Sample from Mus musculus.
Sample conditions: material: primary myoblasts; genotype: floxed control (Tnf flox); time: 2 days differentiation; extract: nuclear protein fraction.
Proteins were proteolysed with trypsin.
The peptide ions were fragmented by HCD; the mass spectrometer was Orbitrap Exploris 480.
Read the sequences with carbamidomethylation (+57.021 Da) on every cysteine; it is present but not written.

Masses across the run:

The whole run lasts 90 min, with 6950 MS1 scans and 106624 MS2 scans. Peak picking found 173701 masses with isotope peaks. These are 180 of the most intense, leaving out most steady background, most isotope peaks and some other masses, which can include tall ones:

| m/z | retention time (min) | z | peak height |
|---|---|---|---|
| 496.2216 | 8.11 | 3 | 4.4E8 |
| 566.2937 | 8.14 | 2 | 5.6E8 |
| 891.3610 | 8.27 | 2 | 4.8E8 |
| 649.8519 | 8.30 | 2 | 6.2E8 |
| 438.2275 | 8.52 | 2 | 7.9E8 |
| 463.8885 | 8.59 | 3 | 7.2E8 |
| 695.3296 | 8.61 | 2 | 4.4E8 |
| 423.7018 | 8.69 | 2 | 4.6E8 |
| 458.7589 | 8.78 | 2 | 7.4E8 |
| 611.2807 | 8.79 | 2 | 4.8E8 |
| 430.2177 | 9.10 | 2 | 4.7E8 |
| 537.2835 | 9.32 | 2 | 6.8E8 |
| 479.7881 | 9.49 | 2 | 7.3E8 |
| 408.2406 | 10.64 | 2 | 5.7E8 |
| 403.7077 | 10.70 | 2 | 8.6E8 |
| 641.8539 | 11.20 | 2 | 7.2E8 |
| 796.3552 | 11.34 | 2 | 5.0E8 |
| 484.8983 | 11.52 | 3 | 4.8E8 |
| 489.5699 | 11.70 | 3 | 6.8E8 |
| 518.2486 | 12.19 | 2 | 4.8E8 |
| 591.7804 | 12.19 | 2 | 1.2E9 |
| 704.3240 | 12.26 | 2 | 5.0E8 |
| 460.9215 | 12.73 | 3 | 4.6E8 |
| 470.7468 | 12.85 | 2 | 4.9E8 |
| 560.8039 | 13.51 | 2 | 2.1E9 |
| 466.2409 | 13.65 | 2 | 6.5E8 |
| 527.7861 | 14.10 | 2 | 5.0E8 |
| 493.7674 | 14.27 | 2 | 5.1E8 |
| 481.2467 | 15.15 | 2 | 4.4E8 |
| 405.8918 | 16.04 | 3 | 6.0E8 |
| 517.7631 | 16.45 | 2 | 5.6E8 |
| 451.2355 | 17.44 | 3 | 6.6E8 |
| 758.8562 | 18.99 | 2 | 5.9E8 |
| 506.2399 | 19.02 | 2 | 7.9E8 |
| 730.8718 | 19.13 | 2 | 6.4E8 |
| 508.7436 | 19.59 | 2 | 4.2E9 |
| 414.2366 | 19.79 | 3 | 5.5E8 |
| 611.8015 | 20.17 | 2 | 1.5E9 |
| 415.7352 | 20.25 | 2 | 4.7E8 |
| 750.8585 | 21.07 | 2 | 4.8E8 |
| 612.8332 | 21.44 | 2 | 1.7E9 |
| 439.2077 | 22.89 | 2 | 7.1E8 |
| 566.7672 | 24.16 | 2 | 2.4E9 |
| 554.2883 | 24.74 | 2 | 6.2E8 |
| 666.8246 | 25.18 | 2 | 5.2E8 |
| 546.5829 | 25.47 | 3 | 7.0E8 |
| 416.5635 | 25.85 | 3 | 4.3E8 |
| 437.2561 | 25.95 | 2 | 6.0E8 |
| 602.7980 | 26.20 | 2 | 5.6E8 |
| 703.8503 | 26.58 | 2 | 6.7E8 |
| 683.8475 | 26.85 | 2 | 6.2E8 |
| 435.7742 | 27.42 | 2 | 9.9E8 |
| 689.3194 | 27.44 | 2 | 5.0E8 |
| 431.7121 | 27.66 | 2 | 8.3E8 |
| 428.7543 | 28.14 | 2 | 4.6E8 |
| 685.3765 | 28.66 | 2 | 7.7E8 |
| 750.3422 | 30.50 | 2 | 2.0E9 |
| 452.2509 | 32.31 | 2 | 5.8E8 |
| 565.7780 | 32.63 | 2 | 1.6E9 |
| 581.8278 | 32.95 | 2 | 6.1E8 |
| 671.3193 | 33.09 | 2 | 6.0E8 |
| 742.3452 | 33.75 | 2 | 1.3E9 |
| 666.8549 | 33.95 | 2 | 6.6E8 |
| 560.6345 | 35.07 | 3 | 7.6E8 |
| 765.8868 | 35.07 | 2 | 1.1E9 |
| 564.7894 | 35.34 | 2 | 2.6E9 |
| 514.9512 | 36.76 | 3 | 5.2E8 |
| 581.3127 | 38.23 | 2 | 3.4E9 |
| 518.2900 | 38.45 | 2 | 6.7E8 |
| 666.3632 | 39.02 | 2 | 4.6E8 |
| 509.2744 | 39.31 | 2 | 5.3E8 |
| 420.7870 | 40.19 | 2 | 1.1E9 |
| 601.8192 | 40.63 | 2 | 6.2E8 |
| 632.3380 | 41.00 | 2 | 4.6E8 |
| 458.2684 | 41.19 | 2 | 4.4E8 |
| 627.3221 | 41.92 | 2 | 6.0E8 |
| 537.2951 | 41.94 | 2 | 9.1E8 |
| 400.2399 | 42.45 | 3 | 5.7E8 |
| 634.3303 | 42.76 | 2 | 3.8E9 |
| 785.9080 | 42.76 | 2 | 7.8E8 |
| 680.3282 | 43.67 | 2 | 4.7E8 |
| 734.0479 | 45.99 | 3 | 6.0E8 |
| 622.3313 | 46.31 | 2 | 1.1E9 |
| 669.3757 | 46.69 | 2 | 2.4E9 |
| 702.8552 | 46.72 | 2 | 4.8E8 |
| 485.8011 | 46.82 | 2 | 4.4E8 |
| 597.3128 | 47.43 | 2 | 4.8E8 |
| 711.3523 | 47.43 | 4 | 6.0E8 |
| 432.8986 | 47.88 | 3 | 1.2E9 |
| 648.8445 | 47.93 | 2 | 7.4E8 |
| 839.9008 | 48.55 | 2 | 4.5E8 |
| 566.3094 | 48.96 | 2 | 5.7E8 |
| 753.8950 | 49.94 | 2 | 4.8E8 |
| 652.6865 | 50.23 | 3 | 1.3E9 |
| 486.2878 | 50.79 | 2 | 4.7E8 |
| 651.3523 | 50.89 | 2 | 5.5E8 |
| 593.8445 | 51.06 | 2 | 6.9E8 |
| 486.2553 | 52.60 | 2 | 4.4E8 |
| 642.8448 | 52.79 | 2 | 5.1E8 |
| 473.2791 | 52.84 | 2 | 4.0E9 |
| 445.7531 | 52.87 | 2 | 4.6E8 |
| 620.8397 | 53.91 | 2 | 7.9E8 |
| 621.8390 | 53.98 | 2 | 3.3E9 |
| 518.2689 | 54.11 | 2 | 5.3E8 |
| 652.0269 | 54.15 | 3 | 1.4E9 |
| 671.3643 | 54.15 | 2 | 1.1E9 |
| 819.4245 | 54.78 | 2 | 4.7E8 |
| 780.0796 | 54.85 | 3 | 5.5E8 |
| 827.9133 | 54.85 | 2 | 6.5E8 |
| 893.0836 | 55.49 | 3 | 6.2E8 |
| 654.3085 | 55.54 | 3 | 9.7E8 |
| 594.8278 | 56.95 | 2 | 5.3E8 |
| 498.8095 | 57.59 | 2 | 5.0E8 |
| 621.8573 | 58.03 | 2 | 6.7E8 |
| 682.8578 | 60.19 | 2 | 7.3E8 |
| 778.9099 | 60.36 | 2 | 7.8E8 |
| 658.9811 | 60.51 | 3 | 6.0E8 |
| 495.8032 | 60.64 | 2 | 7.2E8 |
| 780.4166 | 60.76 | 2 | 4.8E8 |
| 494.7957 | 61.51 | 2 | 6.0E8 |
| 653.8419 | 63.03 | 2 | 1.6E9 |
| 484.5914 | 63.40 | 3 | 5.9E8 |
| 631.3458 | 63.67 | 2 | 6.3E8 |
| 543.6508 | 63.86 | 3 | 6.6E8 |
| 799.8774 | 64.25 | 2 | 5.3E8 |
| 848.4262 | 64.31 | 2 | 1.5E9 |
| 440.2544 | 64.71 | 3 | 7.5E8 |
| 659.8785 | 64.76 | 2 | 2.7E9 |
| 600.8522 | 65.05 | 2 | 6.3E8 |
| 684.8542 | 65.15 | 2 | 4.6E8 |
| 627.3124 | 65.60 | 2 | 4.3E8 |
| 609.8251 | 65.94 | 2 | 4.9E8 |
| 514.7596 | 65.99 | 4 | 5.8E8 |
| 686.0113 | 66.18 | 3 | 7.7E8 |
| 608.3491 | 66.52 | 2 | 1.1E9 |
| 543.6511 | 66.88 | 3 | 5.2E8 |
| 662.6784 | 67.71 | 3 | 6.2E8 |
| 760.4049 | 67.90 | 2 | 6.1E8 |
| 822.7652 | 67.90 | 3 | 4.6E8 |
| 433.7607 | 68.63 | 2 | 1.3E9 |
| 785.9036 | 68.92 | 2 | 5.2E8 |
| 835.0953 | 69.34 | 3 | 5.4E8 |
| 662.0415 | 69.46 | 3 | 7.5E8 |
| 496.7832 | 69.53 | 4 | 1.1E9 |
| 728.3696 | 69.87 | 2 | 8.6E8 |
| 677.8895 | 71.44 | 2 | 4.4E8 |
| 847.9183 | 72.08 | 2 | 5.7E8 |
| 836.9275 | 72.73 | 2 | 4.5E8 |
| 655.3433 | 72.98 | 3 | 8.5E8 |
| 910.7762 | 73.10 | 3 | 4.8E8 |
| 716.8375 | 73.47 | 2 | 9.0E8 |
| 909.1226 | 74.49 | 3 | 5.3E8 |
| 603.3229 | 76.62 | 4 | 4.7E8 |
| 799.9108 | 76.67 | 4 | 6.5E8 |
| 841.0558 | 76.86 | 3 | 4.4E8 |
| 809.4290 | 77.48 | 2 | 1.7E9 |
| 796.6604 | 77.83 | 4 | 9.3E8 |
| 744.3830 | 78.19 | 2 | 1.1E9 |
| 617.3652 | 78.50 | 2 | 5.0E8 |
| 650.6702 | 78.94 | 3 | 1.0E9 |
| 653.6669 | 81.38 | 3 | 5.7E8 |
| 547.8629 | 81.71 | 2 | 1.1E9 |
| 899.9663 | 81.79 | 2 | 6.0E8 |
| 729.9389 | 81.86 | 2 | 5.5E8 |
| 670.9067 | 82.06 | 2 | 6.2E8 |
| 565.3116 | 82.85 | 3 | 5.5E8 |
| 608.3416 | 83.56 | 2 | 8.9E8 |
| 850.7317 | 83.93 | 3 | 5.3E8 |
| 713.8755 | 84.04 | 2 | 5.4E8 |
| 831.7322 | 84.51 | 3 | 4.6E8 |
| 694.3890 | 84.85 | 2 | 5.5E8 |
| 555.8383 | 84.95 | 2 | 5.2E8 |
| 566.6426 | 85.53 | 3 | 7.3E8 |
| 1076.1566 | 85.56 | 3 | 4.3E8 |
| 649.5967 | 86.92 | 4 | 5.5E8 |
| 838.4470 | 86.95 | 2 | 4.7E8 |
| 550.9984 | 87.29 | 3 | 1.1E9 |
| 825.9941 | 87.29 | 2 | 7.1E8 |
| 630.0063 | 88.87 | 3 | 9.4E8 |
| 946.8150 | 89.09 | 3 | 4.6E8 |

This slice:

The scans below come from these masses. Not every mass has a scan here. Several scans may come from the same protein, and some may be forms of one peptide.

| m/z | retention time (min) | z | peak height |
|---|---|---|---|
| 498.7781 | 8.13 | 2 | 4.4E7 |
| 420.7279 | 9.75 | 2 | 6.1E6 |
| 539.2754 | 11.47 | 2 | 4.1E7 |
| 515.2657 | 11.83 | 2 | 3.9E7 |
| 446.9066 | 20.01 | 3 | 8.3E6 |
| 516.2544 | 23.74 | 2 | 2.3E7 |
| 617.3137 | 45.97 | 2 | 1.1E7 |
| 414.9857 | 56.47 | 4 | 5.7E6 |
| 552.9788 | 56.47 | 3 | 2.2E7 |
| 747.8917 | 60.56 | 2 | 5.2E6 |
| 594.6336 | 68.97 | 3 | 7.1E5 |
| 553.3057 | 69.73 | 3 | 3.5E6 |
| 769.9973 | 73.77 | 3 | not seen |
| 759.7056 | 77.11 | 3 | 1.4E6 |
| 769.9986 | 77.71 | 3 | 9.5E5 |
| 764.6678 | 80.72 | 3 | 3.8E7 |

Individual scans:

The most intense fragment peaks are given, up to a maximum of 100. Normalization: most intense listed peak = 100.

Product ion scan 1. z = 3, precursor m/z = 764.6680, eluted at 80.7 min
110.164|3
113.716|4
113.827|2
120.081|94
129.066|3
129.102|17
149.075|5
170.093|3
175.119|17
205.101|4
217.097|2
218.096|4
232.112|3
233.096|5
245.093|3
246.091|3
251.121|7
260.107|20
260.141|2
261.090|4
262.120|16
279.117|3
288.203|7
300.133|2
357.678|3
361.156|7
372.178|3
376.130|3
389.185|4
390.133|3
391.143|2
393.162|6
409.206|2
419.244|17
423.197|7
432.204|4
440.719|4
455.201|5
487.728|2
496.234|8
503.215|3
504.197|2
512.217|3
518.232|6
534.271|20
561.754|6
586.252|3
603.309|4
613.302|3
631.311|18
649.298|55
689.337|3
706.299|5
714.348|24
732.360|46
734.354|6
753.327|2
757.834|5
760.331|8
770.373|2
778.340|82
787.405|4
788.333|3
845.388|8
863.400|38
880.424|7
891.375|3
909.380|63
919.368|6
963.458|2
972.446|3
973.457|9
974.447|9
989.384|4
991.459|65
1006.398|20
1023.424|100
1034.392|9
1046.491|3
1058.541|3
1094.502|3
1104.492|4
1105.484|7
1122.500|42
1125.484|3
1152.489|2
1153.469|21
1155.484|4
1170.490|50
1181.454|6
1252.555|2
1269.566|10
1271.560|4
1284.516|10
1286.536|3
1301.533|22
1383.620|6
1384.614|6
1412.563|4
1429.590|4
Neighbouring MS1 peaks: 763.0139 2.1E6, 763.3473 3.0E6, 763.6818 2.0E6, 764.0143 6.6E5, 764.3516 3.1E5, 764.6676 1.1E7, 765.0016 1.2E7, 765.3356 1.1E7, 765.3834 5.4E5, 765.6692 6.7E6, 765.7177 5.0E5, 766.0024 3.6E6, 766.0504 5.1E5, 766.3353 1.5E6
Peptide call: KMEELTMQMFNMEDDMLR - almost certain
Explained peaks: 120.081 = immonium F; 175.119 = y1; 205.101 = int TM-CO; 218.096 = int NM-CO; 232.112 = int MQ-CO; 233.096 = int TM; 246.091 = int NM; 251.121 = int MF-CO; 260.107 = int MQ; 260.141 = b2; 261.090 = int ME; 262.120 = int FN; 279.117 = int MF; 288.203 = y2; 357.678 = b6-H2O^2+; 361.156 = int TMQ; 372.178 = int EEL; 389.185 = b3; 390.133 = int MEE; 393.162 = int MFN; 419.244 = y3; 423.197 = b7-H2O^2+; 432.204 = b7^2+; 496.234 = b8^2+; 503.215 = y8-H2O^2+; 512.217 = y8^2+; 518.232 = b4; 534.271 = y4; 561.754 = b9^2+; 613.302 = b5-H2O; 631.311 = b5; 649.298 = y5; 706.299 = y11-H2O^2+; 714.348 = b6-H2O; 732.360 = b6; 757.834 = b12^2+; 760.331 = y6-H2O; 778.340 = y6; 845.388 = b7-H2O; 863.400 = b7; 891.375 = y7-H2O; 909.380 = y7; 963.458 = a8; 973.457 = b8-H2O; 991.459 = b8; 1006.398 = y8-NH3; 1023.424 = y8; 1094.502 = a9; 1104.492 = b9-H2O; 1122.500 = b9; 1152.489 = y9-H2O; 1153.469 = y9-NH3; 1170.490 = y9; 1269.566 = b10; 1284.516 = y10-NH3; 1301.533 = y10; 1383.620 = b11; 1384.614 = b11 M+1; 1412.563 = y11-NH3; 1429.590 = y11

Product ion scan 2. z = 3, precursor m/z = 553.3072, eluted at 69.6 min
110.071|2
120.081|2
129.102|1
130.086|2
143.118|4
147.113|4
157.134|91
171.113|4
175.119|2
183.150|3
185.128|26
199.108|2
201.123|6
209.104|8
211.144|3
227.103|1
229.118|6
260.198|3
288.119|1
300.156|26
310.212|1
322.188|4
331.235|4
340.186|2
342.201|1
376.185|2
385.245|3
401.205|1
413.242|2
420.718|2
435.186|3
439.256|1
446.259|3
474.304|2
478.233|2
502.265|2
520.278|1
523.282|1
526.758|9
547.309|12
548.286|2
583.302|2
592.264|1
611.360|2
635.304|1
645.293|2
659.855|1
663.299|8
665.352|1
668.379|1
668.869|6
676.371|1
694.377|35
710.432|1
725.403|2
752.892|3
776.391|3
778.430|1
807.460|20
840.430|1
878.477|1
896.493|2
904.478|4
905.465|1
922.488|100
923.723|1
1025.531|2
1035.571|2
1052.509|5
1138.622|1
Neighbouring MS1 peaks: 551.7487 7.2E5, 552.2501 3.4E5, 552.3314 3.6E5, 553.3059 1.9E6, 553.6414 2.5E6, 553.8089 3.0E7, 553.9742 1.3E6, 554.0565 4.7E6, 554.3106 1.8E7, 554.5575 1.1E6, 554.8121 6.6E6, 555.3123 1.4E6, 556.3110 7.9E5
Peptide call: AHLPTIEN(+0.98)AVHSVLR - highly likely
Explained peaks: 110.071 = immonium H; 175.119 = y1; 209.104 = b2; 322.188 = b3; 474.304 = y4; 547.309 = p-H2O^3+; 611.360 = y5; 659.855 = y12-H2O^2+; 668.869 = y12^2+; 710.432 = y6; 725.403 = y13^2+; 878.477 = y8-H2O; 896.493 = y8; 1025.531 = y9; 1138.622 = y10

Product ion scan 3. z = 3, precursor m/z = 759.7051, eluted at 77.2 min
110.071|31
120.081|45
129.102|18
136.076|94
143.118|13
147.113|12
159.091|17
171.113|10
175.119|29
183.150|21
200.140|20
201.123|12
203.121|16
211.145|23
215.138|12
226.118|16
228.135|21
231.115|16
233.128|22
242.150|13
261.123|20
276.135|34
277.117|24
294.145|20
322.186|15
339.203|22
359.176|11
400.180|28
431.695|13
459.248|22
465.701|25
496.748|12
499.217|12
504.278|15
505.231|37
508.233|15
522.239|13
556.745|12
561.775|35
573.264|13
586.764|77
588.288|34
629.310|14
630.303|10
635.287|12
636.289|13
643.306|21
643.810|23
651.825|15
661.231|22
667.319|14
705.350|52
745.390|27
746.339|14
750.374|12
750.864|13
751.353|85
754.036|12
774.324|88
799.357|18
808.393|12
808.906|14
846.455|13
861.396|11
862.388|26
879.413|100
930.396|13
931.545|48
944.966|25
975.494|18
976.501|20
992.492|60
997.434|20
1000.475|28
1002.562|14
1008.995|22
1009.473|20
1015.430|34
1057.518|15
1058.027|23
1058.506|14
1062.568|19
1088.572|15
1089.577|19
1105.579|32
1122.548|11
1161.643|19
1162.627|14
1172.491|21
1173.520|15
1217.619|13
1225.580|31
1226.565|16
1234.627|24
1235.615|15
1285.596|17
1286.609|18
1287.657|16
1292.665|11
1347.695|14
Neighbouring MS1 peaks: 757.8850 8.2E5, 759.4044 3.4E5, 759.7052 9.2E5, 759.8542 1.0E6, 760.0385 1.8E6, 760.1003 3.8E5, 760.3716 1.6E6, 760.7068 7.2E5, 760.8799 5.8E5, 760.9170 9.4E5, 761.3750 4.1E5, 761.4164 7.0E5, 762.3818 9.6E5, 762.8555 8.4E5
Peptide call: YPQCLHMLELLQYEHFR - almost certain
Explained peaks: 110.071 = immonium H; 120.081 = immonium F; 136.076 = immonium Y; 175.119 = y1; 226.118 = int PQ; 233.128 = a2; 242.150 = int LQ; 261.123 = b2; 322.186 = y2; 400.180 = b6^2+; 431.695 = y6-NH3^2+; 459.248 = y3; 465.701 = b7^2+; 496.748 = y7^2+; 522.239 = b8^2+; 586.764 = b9^2+; 588.288 = y4; 636.289 = int PQCLH; 643.306 = b10^2+; 643.810 = b10^2+ M+1; 705.350 = y16^3+; 751.353 = y5; 754.036 = p-NH3^3+; 799.357 = b6; 808.393 = y12^2+; 861.396 = y6-H2O; 862.388 = y6-NH3; 879.413 = y6; 930.396 = b7; 944.966 = y14^2+; 992.492 = y7; 1000.475 = y15-NH3^2+; 1008.995 = y15^2+; 1057.518 = y16^2+; 1058.027 = y16^2+ M+1; 1105.579 = y8; 1234.627 = y9; 1285.596 = b10; 1286.609 = b10 M+1; 1347.695 = y10

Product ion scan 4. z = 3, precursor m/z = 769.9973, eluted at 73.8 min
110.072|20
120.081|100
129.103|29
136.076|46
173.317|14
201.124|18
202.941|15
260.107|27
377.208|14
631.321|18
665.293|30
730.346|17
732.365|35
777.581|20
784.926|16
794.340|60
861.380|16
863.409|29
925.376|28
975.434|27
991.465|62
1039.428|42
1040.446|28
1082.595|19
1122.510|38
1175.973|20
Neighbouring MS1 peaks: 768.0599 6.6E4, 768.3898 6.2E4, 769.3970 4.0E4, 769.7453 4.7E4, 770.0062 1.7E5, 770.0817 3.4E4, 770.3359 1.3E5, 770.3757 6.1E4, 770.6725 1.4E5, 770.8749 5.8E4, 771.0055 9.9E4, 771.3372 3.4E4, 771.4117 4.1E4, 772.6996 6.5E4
Relative to scan 1, the neutral mass is about 15.99 Da heavier. Recurring here: scan 1's b5, b6, b7, b8 and b9. Moved by the same mass: that scan's y5 to 665.293, y6 to 794.340, y7 to 925.376, y8 to 1039.428.
Peptide call: KMEELTMQMFNMEDDM(+15.99)LR - almost certain
Explained peaks: 120.081 = immonium F; 260.107 = int MQ; 631.321 = b5; 665.293 = y5; 730.346 = y6-CH4SO; 732.365 = b6; 794.340 = y6; 861.380 = y7-CH4SO; 863.409 = b7; 925.376 = y7; 975.434 = y8-CH4SO; 991.465 = b8; 1039.428 = y8; 1122.510 = b9

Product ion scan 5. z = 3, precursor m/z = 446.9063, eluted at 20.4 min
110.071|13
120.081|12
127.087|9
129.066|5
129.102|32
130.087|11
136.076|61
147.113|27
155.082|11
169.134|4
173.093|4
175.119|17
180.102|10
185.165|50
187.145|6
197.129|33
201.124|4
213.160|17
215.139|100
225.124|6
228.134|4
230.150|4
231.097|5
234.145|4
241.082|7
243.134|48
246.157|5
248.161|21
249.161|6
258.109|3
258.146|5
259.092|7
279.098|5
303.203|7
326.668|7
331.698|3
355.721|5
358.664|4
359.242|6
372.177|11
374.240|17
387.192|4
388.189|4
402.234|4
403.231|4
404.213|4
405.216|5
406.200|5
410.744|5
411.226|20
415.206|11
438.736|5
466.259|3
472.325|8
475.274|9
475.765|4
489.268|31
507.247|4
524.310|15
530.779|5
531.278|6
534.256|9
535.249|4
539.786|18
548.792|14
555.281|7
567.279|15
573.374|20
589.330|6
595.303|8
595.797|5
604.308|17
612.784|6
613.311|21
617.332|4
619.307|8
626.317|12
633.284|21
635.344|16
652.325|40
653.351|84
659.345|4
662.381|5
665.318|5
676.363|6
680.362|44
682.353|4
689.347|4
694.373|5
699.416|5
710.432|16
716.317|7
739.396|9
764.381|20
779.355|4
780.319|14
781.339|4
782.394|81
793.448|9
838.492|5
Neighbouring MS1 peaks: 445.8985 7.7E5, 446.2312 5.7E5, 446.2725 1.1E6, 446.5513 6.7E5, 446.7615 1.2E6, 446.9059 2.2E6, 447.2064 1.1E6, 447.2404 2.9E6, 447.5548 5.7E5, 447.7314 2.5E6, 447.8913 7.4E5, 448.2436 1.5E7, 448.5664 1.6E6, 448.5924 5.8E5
Peptide call: LEEEQHTLLAR - almost certain
Explained peaks: 110.071 = immonium H; 175.119 = y1; 215.139 = a2; 225.124 = b2-H2O; 243.134 = b2; 246.157 = y2; 355.721 = y6^2+; 359.242 = y3; 372.177 = b3; 410.744 = y7-H2O^2+; 472.325 = y4; 539.786 = y9-H2O^2+; 548.792 = y9^2+; 573.374 = y5; 604.308 = y10-H2O^2+; 613.311 = y10^2+; 710.432 = y6; 838.492 = y7
Looks chimeric with: VIIYQEK (2+, m/z 446.76): 147.113 = y1; 213.160 = b2; 404.213 = y3; 567.279 = y4; 680.362 = y5; 793.448 = y6

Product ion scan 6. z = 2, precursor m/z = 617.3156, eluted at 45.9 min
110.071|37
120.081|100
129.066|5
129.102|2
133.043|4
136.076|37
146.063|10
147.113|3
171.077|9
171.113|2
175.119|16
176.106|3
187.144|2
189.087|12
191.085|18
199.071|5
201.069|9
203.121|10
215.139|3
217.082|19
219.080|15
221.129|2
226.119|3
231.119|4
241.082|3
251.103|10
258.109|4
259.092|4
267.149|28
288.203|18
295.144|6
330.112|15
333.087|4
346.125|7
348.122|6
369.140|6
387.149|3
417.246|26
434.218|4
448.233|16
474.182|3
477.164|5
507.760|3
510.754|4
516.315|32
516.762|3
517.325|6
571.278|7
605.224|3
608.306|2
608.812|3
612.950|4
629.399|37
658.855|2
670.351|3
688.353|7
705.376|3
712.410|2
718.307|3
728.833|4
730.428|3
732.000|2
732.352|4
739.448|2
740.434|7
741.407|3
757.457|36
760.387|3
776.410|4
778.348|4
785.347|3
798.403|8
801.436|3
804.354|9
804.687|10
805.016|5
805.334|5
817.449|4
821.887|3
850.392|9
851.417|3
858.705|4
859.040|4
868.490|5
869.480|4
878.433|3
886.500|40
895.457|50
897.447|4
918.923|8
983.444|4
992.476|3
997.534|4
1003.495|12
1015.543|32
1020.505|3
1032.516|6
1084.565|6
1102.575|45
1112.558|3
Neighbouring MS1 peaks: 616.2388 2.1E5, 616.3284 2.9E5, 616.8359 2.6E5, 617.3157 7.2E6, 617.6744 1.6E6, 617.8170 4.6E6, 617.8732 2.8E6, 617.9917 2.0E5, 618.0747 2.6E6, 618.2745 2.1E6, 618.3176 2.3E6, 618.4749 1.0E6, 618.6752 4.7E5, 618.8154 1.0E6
Peptide call: MSEEQLVELR - highly likely
Explained peaks: 175.119 = y1; 191.085 = a2; 201.069 = b2-H2O; 219.080 = b2; 288.203 = y2; 330.112 = b3-H2O; 346.125 = int SEE; 348.122 = b3; 369.140 = int EEQ-H2O; 387.149 = int EEQ; 417.246 = y3; 474.182 = int SEEQ; 477.164 = b4; 516.315 = y4; 605.224 = b5; 608.306 = p-H2O^2+; 608.812 = p-H2O^2+ M+1; 629.399 = y5; 718.307 = b6; 739.448 = y6-H2O; 740.434 = y6-NH3; 757.457 = y6; 868.490 = y7-H2O; 869.480 = y7-NH3; 886.500 = y7; 997.534 = y8-H2O; 1015.543 = y8; 1084.565 = y9-H2O; 1102.575 = y9
Looks chimeric with: FFTDYGCDIEHGSVCTYHPGAVHCVR (5+, m/z 617.67): 295.144 = b2; 434.218 = y3; 571.278 = y4; 798.403 = y7; 895.457 = y8; 1032.516 = y9

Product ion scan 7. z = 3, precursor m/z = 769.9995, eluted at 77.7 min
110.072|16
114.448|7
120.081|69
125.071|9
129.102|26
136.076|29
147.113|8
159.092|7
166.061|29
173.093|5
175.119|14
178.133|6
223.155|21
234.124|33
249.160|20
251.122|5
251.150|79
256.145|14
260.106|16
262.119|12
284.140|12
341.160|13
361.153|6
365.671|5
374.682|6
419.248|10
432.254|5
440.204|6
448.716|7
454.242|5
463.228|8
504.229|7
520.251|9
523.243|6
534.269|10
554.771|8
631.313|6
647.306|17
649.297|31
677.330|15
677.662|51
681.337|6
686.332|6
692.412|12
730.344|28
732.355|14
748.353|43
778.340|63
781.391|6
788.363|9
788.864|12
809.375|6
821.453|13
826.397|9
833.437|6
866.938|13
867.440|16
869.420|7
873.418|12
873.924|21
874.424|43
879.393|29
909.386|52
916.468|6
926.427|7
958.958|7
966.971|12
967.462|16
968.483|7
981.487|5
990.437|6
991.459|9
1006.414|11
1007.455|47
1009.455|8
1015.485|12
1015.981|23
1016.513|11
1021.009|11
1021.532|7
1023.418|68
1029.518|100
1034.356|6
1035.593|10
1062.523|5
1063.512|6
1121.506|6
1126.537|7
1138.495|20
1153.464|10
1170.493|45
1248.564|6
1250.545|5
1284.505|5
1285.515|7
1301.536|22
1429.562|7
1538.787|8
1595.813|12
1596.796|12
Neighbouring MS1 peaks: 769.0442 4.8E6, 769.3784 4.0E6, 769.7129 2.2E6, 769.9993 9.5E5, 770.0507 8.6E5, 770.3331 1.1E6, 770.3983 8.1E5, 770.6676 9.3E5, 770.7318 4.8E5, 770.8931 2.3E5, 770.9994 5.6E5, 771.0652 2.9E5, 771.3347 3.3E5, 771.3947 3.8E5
Relative to scan 1, this peptide measures about 15.99 Da heavier. Shared peaks include scan 1's y3, y4, y5, y6, y7, y8, y9 and y10. Shifted by that mass, divided by the ion's charge: scan 1's b5 to 647.306, b6 to 748.353, b7 to 879.393, b7^2+ to 440.204, b8 to 1007.455.
Peptide call: KM(+15.99)EELTMQMFNMEDDMLR - almost certain
Explained peaks: 120.081 = immonium F; 175.119 = y1; 361.153 = int TMQ; 365.671 = b6-H2O^2+; 374.682 = b6^2+; 419.248 = y3; 440.204 = b7^2+; 504.229 = b8^2+; 534.269 = y4; 647.306 = b5; 649.297 = y5; 730.344 = b6-H2O; 748.353 = b6; 778.340 = y6; 879.393 = b7; 909.386 = y7; 990.437 = b8-NH3; 1007.455 = b8; 1023.418 = y8; 1138.495 = b9; 1153.464 = y9-NH3; 1170.493 = y9; 1284.505 = y10-NH3; 1285.515 = y10-NH3 M+1; 1301.536 = y10
Looks chimeric with: LHPEVHGPYQDTLEFLLGSR (3+, m/z 770.06): 251.150 = b2; 432.254 = y4; 692.412 = y6; 821.453 = y7; 1538.787 = y13; 1595.813 = y14

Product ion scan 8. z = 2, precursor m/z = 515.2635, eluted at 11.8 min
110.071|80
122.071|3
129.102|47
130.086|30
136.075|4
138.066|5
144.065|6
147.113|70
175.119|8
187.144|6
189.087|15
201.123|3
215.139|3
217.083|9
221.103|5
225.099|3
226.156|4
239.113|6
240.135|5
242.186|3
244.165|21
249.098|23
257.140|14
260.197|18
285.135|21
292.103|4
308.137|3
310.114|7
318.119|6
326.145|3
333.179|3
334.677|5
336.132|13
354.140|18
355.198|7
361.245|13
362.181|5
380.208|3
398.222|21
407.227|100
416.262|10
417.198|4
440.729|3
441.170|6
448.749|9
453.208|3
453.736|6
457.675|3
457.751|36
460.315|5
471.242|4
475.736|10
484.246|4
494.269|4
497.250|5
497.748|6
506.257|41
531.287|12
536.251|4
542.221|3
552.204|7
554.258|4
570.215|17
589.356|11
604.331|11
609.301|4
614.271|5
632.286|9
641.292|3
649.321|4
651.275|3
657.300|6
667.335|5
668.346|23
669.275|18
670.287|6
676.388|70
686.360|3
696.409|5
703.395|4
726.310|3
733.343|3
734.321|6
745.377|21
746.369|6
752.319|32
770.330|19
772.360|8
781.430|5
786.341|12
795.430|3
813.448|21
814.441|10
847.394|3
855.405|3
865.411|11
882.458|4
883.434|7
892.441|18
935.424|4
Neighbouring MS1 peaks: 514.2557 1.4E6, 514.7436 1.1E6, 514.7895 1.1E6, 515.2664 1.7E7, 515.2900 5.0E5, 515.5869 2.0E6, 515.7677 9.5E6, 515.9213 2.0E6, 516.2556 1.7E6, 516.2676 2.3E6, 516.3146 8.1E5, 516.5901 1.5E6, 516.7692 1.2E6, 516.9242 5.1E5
Peptide call: DTHSEVTLK - almost certain
Explained peaks: 110.071 = immonium H; 129.102 = y1-H2O; 130.086 = y1-NH3; 147.113 = y1; 187.144 = int TL-CO; 189.087 = a2; 201.123 = int VT; 215.139 = int TL; 217.083 = b2; 221.103 = int TH-H2O; 225.099 = int HS; 239.113 = int TH; 242.186 = y2-H2O; 260.197 = y2; 326.145 = a3; 336.132 = b3-H2O; 354.140 = b3; 361.245 = y3; 398.222 = y7-H2O^2+; 407.227 = y7^2+; 417.198 = int SEVT; 441.170 = b4; 448.749 = y8-H2O^2+; 453.208 = int HSEV; 457.751 = y8^2+; 460.315 = y4; 506.257 = p-H2O^2+; 542.221 = a5; 552.204 = b5-H2O; 570.215 = b5; 589.356 = y5; 651.275 = b6-H2O; 676.388 = y6; 752.319 = b7-H2O; 770.330 = b7; 795.430 = y7-H2O; 813.448 = y7; 865.411 = b8-H2O

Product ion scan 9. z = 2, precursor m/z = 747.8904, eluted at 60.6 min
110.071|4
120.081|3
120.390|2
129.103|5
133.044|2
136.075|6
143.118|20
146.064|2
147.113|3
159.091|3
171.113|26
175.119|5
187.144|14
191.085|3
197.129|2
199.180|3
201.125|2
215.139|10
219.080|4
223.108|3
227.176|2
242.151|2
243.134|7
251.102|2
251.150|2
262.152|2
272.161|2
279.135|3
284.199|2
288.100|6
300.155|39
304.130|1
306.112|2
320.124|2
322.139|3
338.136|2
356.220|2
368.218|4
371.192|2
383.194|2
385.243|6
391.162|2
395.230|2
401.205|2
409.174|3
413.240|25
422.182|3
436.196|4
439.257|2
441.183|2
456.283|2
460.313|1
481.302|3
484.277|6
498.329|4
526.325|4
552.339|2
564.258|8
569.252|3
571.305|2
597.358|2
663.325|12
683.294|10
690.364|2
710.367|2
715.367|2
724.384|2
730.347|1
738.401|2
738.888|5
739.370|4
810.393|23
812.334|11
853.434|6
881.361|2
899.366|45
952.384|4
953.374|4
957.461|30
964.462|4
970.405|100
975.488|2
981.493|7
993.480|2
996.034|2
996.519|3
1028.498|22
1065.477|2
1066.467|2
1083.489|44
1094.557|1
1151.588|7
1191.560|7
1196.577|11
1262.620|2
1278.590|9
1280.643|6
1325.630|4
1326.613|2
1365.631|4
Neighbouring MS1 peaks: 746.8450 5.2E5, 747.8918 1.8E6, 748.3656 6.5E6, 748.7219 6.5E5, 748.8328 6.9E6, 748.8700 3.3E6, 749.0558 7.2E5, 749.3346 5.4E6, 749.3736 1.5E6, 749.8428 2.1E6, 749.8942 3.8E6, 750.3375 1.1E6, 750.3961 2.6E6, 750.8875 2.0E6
Peptide call: TLEGIQYDN(+0.98)SLLK - highly likely
Explained peaks: 129.103 = y1-H2O; 136.075 = immonium Y; 147.113 = y1; 187.144 = a2; 197.129 = b2-H2O; 215.139 = b2; 383.194 = b4-H2O; 401.205 = b4; 460.313 = y4; 690.364 = y6; 738.888 = p-H2O^2+; 739.370 = p-NH3^2+; 853.434 = y7; 964.462 = y8-NH3; 981.493 = y8; 1151.588 = y10; 1262.620 = y11-H2O; 1280.643 = y11

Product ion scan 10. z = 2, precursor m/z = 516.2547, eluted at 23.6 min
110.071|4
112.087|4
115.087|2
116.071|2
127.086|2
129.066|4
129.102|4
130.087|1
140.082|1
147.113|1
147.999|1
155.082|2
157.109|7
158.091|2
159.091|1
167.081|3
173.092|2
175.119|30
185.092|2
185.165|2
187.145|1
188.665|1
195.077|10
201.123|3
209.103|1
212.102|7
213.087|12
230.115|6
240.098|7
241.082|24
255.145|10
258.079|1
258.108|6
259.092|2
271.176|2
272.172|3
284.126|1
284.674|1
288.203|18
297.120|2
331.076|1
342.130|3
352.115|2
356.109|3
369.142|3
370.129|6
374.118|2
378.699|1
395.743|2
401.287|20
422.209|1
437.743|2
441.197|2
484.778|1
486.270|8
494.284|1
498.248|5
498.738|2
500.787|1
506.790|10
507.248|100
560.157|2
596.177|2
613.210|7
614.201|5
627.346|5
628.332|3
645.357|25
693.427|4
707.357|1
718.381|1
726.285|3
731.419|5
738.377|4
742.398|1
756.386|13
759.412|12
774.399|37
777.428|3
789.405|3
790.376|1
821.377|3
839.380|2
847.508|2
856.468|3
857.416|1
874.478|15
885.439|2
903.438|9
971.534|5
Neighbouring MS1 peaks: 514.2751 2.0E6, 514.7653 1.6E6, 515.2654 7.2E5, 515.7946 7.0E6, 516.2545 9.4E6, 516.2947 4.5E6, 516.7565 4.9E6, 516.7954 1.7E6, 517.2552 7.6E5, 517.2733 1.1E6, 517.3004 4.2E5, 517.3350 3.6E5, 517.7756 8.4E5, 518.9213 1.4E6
Peptide call: QEEEDLLR - almost certain
Explained peaks: 112.087 = immonium R-NH3; 157.109 = y1-H2O; 158.091 = y1-NH3; 175.119 = y1; 230.115 = a2; 240.098 = b2-H2O; 241.082 = b2-NH3; 258.108 = b2; 259.092 = int EE; 271.176 = y2-NH3; 288.203 = y2; 356.109 = int EED-H2O; 369.142 = b3-H2O; 374.118 = int EED; 378.699 = y6-H2O^2+; 401.287 = y3; 507.248 = p-H2O^2+; 613.210 = b5-H2O; 627.346 = y5-H2O; 628.332 = y5-NH3; 645.357 = y5; 756.386 = y6-H2O; 774.399 = y6; 839.380 = b7-H2O; 885.439 = y7-H2O; 903.438 = y7

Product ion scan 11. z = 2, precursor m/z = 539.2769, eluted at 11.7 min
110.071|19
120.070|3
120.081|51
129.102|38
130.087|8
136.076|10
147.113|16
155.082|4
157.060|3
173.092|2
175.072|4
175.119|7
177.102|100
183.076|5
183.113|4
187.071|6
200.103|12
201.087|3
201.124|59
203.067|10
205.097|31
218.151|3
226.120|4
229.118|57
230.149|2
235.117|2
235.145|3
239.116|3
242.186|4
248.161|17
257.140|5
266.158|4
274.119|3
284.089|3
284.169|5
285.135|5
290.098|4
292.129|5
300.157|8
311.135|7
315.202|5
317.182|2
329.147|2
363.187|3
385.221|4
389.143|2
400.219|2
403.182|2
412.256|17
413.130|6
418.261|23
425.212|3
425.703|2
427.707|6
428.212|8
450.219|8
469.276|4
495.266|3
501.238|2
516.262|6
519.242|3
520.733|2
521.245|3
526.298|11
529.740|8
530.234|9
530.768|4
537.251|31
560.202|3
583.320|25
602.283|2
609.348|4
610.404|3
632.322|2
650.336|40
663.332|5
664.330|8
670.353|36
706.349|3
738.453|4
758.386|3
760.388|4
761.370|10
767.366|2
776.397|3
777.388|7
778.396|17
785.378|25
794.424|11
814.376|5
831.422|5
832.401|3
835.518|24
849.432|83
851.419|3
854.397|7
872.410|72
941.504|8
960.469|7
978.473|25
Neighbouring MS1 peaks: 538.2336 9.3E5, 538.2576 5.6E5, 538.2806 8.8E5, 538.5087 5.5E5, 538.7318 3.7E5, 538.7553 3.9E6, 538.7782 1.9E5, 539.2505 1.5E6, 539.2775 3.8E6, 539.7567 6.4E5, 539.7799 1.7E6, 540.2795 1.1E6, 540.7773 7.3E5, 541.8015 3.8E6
Peptide call: VEAQLSSDTK - almost certain
Explained peaks: 129.102 = y1-H2O; 130.087 = y1-NH3; 147.113 = y1; 201.124 = a2; 229.118 = b2; 230.149 = y2-H2O; 248.161 = y2; 290.098 = int SSD; 300.157 = b3; 311.135 = int EAQ-H2O; 329.147 = int EAQ; 363.187 = y3; 400.219 = a4; 403.182 = int LSSD; 428.212 = b4; 450.219 = y4; 519.242 = y5-H2O; 537.251 = y5; 632.322 = y6-H2O; 650.336 = y6; 760.388 = y7-H2O; 761.370 = y7-NH3; 778.396 = y7; 831.422 = y8-H2O; 832.401 = y8-NH3; 849.432 = y8; 960.469 = y9-H2O; 978.473 = y9

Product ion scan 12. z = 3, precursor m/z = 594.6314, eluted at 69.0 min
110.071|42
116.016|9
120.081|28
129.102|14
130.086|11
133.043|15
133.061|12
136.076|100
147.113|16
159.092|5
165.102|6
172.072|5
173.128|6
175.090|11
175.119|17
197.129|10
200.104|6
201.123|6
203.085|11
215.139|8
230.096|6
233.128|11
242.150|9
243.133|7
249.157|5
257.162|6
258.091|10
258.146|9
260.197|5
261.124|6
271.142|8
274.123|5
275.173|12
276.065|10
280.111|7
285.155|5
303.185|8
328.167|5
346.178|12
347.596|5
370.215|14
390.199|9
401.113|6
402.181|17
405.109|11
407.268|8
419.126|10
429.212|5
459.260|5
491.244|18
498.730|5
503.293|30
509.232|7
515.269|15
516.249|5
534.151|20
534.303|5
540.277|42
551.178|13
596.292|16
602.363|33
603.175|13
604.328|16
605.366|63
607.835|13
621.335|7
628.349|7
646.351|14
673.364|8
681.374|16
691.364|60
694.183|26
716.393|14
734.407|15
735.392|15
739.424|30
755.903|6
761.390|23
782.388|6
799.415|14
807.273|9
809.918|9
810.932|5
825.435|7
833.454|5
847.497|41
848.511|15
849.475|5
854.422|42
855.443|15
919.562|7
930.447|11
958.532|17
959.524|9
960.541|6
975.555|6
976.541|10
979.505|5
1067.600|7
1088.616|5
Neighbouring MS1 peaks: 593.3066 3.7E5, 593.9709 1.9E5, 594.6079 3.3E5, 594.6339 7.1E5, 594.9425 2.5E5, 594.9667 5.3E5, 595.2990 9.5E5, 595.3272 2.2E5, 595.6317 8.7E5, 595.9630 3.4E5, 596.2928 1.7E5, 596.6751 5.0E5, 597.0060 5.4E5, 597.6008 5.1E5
Peptide call: YPCFFNTLHVGGTIR - almost certain
Explained peaks: 110.071 = immonium H; 120.081 = immonium F; 133.043 = immonium C(cam); 136.076 = immonium Y; 175.119 = y1; 233.128 = a2; 261.124 = b2; 370.215 = y7^2+; 503.293 = y5; 534.303 = y10^2+; 540.277 = y14^3+; 602.363 = y6; 607.835 = y11^2+; 681.374 = y12^2+; 739.424 = y7; 761.390 = y13^2+; 809.918 = y14^2+; 1067.600 = y10
Looks chimeric with: DCEECIQLEPTFIK (3+, m/z 594.61): 147.113 = y1; 260.197 = y2; 276.065 = b2; 405.109 = b3; 407.268 = y3; 534.151 = b4; 605.366 = y5; 694.183 = b5; 734.407 = y6; 847.497 = y7; 975.555 = y8

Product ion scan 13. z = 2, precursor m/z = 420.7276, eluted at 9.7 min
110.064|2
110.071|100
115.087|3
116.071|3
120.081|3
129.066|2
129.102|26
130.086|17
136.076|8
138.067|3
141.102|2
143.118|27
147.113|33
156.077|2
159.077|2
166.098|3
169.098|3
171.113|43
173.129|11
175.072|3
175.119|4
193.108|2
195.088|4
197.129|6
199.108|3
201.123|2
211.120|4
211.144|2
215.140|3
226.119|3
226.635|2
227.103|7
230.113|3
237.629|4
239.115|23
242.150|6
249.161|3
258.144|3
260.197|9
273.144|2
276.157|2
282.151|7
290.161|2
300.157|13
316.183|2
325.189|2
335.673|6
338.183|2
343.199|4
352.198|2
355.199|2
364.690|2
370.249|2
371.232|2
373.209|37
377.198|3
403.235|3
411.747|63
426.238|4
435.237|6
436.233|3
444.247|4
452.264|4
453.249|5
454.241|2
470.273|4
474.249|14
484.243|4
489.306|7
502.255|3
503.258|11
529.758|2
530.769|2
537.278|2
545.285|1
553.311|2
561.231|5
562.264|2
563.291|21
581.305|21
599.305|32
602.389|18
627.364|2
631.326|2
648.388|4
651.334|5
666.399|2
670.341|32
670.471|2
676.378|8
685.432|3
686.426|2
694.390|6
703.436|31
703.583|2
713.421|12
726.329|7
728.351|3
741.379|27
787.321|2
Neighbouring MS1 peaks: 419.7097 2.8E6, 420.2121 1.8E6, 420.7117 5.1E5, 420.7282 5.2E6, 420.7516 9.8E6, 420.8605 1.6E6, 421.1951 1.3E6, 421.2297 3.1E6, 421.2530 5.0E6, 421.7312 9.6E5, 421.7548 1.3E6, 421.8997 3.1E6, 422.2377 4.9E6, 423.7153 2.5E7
Peptide call: VAAPEPEK - almost certain
Explained peaks: 129.102 = y1-H2O; 130.086 = y1-NH3; 143.118 = a2; 147.113 = y1; 171.113 = b2; 242.150 = b3; 258.144 = y2-H2O; 276.157 = y2; 300.157 = y5^2+; 335.673 = y6^2+; 355.199 = y3-H2O; 373.209 = y3; 484.243 = y4-H2O; 502.255 = y4; 599.305 = y5; 670.341 = y6; 741.379 = y7
Looks chimeric with: HTLTQIK (2+, m/z 420.75): 239.115 = b2; 260.197 = y2; 352.198 = b3; 453.249 = b4; 489.306 = y4; 581.305 = b5; 602.389 = y5; 694.390 = b6; 703.436 = y6

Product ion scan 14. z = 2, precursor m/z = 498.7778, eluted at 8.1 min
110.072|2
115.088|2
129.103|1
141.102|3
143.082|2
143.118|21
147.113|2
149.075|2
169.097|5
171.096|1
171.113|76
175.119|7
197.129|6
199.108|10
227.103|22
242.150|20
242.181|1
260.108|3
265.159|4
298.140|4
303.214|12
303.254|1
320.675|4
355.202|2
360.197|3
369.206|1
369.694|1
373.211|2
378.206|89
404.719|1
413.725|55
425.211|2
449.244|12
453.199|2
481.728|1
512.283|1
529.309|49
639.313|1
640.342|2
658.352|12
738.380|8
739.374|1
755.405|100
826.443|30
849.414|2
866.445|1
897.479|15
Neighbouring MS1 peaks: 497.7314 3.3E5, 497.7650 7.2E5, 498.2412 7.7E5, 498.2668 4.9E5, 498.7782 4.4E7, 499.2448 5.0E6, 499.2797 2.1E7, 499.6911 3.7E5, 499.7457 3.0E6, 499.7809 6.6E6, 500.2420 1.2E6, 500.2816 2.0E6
Compared with scan 13, this peptide measures about 156.10 Da heavier. Recurring here: that scan's b2 and b3. Moved by the same mass, divided by the ion's charge: scan 13's y1 to 303.214 (y2 here), y3 to 529.309 (y4 here), y4 to 658.352 (y5 here), y5 to 755.405 (y6 here), y5^2+ to 378.206 (y6^2+ here).
Peptide call: VAAPEPEKR - almost certain
Explained peaks: 115.088 = int AA-CO; 141.102 = int AP-CO; 143.082 = int AA; 143.118 = a2; 169.097 = int AP; 171.113 = b2; 175.119 = y1; 199.108 = int PE-CO; 227.103 = int PE; 242.150 = b3; 265.159 = y4^2+; 298.140 = int APE; 303.214 = y2; 320.675 = y5-H2O^2+; 369.694 = y6-NH3^2+; 378.206 = y6^2+; 404.719 = y7-H2O^2+; 413.725 = y7^2+; 449.244 = y8^2+; 453.199 = int PEPE; 512.283 = y4-NH3; 529.309 = y4; 640.342 = y5-H2O; 658.352 = y5; 738.380 = y6-NH3; 755.405 = y6; 826.443 = y7; 897.479 = y8

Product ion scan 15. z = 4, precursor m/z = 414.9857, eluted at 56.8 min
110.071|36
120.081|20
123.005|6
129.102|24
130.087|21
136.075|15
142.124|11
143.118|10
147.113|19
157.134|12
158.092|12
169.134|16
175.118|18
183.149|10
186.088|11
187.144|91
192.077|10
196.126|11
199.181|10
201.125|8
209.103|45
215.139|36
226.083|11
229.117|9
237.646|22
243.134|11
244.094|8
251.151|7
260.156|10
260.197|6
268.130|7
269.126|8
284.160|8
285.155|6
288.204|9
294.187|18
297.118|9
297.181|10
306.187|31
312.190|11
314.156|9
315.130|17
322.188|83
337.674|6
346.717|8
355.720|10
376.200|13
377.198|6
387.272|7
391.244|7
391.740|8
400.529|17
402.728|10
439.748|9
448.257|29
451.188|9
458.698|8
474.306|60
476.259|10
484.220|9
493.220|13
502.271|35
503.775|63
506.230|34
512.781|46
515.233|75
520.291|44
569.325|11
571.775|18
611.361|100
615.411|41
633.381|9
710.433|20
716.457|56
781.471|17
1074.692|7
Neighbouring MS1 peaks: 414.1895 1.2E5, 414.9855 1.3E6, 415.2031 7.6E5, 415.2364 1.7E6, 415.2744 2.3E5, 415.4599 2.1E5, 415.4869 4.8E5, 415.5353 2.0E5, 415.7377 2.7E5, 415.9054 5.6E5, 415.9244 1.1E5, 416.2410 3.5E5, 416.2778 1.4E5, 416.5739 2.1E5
Against scan 2, the neutral mass is about 0.99 Da lighter. Recurring here: scan 2's b2, b3, y1, y4, y5 and y6.
Peptide call: AHLPTIENAVHSVLR - almost certain
Explained peaks: 110.071 = immonium H; 158.092 = y1-NH3; 175.118 = y1; 186.088 = int NA; 187.144 = int TI-CO; 209.103 = b2; 215.139 = int TI; 226.083 = int EN-H2O; 243.134 = int IE; 244.094 = int EN; 251.151 = int HL; 285.155 = int NAV; 288.204 = y2; 297.118 = int ENA-H2O; 297.181 = y5-H2O^2+; 306.187 = y5^2+; 315.130 = int ENA; 322.188 = b3; 346.717 = y6-H2O^2+; 355.720 = y6^2+; 387.272 = y3; 391.244 = y7^2+; 439.748 = y8-NH3^2+; 448.257 = y8^2+; 474.306 = y4; 503.775 = y9-H2O^2+; 512.781 = y9^2+; 520.291 = b5; 569.325 = y10^2+; 611.361 = y5; 633.381 = b6; 710.433 = y6; 781.471 = y7

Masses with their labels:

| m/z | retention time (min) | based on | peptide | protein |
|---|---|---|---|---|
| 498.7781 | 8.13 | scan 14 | VAAPEPEKR | Ikbip |
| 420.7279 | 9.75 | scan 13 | VAAPEPEK | Ikbip |
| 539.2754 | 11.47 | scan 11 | VEAQLSSDTK | Ikbip |
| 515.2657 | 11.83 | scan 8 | DTHSEVTLK | Ikbip |
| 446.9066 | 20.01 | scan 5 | LEEEQHTLLAR | Ikbip |
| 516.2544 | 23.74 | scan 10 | QEEEDLLR | Ikbip |
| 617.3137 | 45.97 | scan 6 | MSEEQLVELR | Spats2 |
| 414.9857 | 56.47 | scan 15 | AHLPTIENAVHSVLR | a variant or close relative of Ikbip |
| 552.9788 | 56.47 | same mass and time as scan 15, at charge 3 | AHLPTIENAVHSVLR | a variant or close relative of Ikbip |
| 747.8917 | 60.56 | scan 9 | TLEGIQYDN(+0.98)SLLK | Ikbip |
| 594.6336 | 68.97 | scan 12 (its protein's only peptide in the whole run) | YPCFFNTLHVGGTIR | Pop5 (rests on one peptide) |
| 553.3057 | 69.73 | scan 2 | AHLPTIEN(+0.98)AVHSVLR | a variant or close relative of Ikbip |
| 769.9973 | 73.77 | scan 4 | KMEELTMQMFNMEDDM(+15.99)LR | Ikbip |
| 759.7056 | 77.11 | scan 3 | YPQCLHMLELLQYEHFR | Med31 |
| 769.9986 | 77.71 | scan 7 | KM(+15.99)EELTMQMFNMEDDMLR | Ikbip |
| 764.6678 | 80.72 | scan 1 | KMEELTMQMFNMEDDMLR | Ikbip |

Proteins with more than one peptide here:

- Scans 1, 2, 4, 5, 7, 8, 9, 10, 11, 13, 14 and 15: 9 peptides of Inhibitor of nuclear factor kappa-B kinase-interacting protein (Ikbip, Q9DBZ1) or of its close relatives.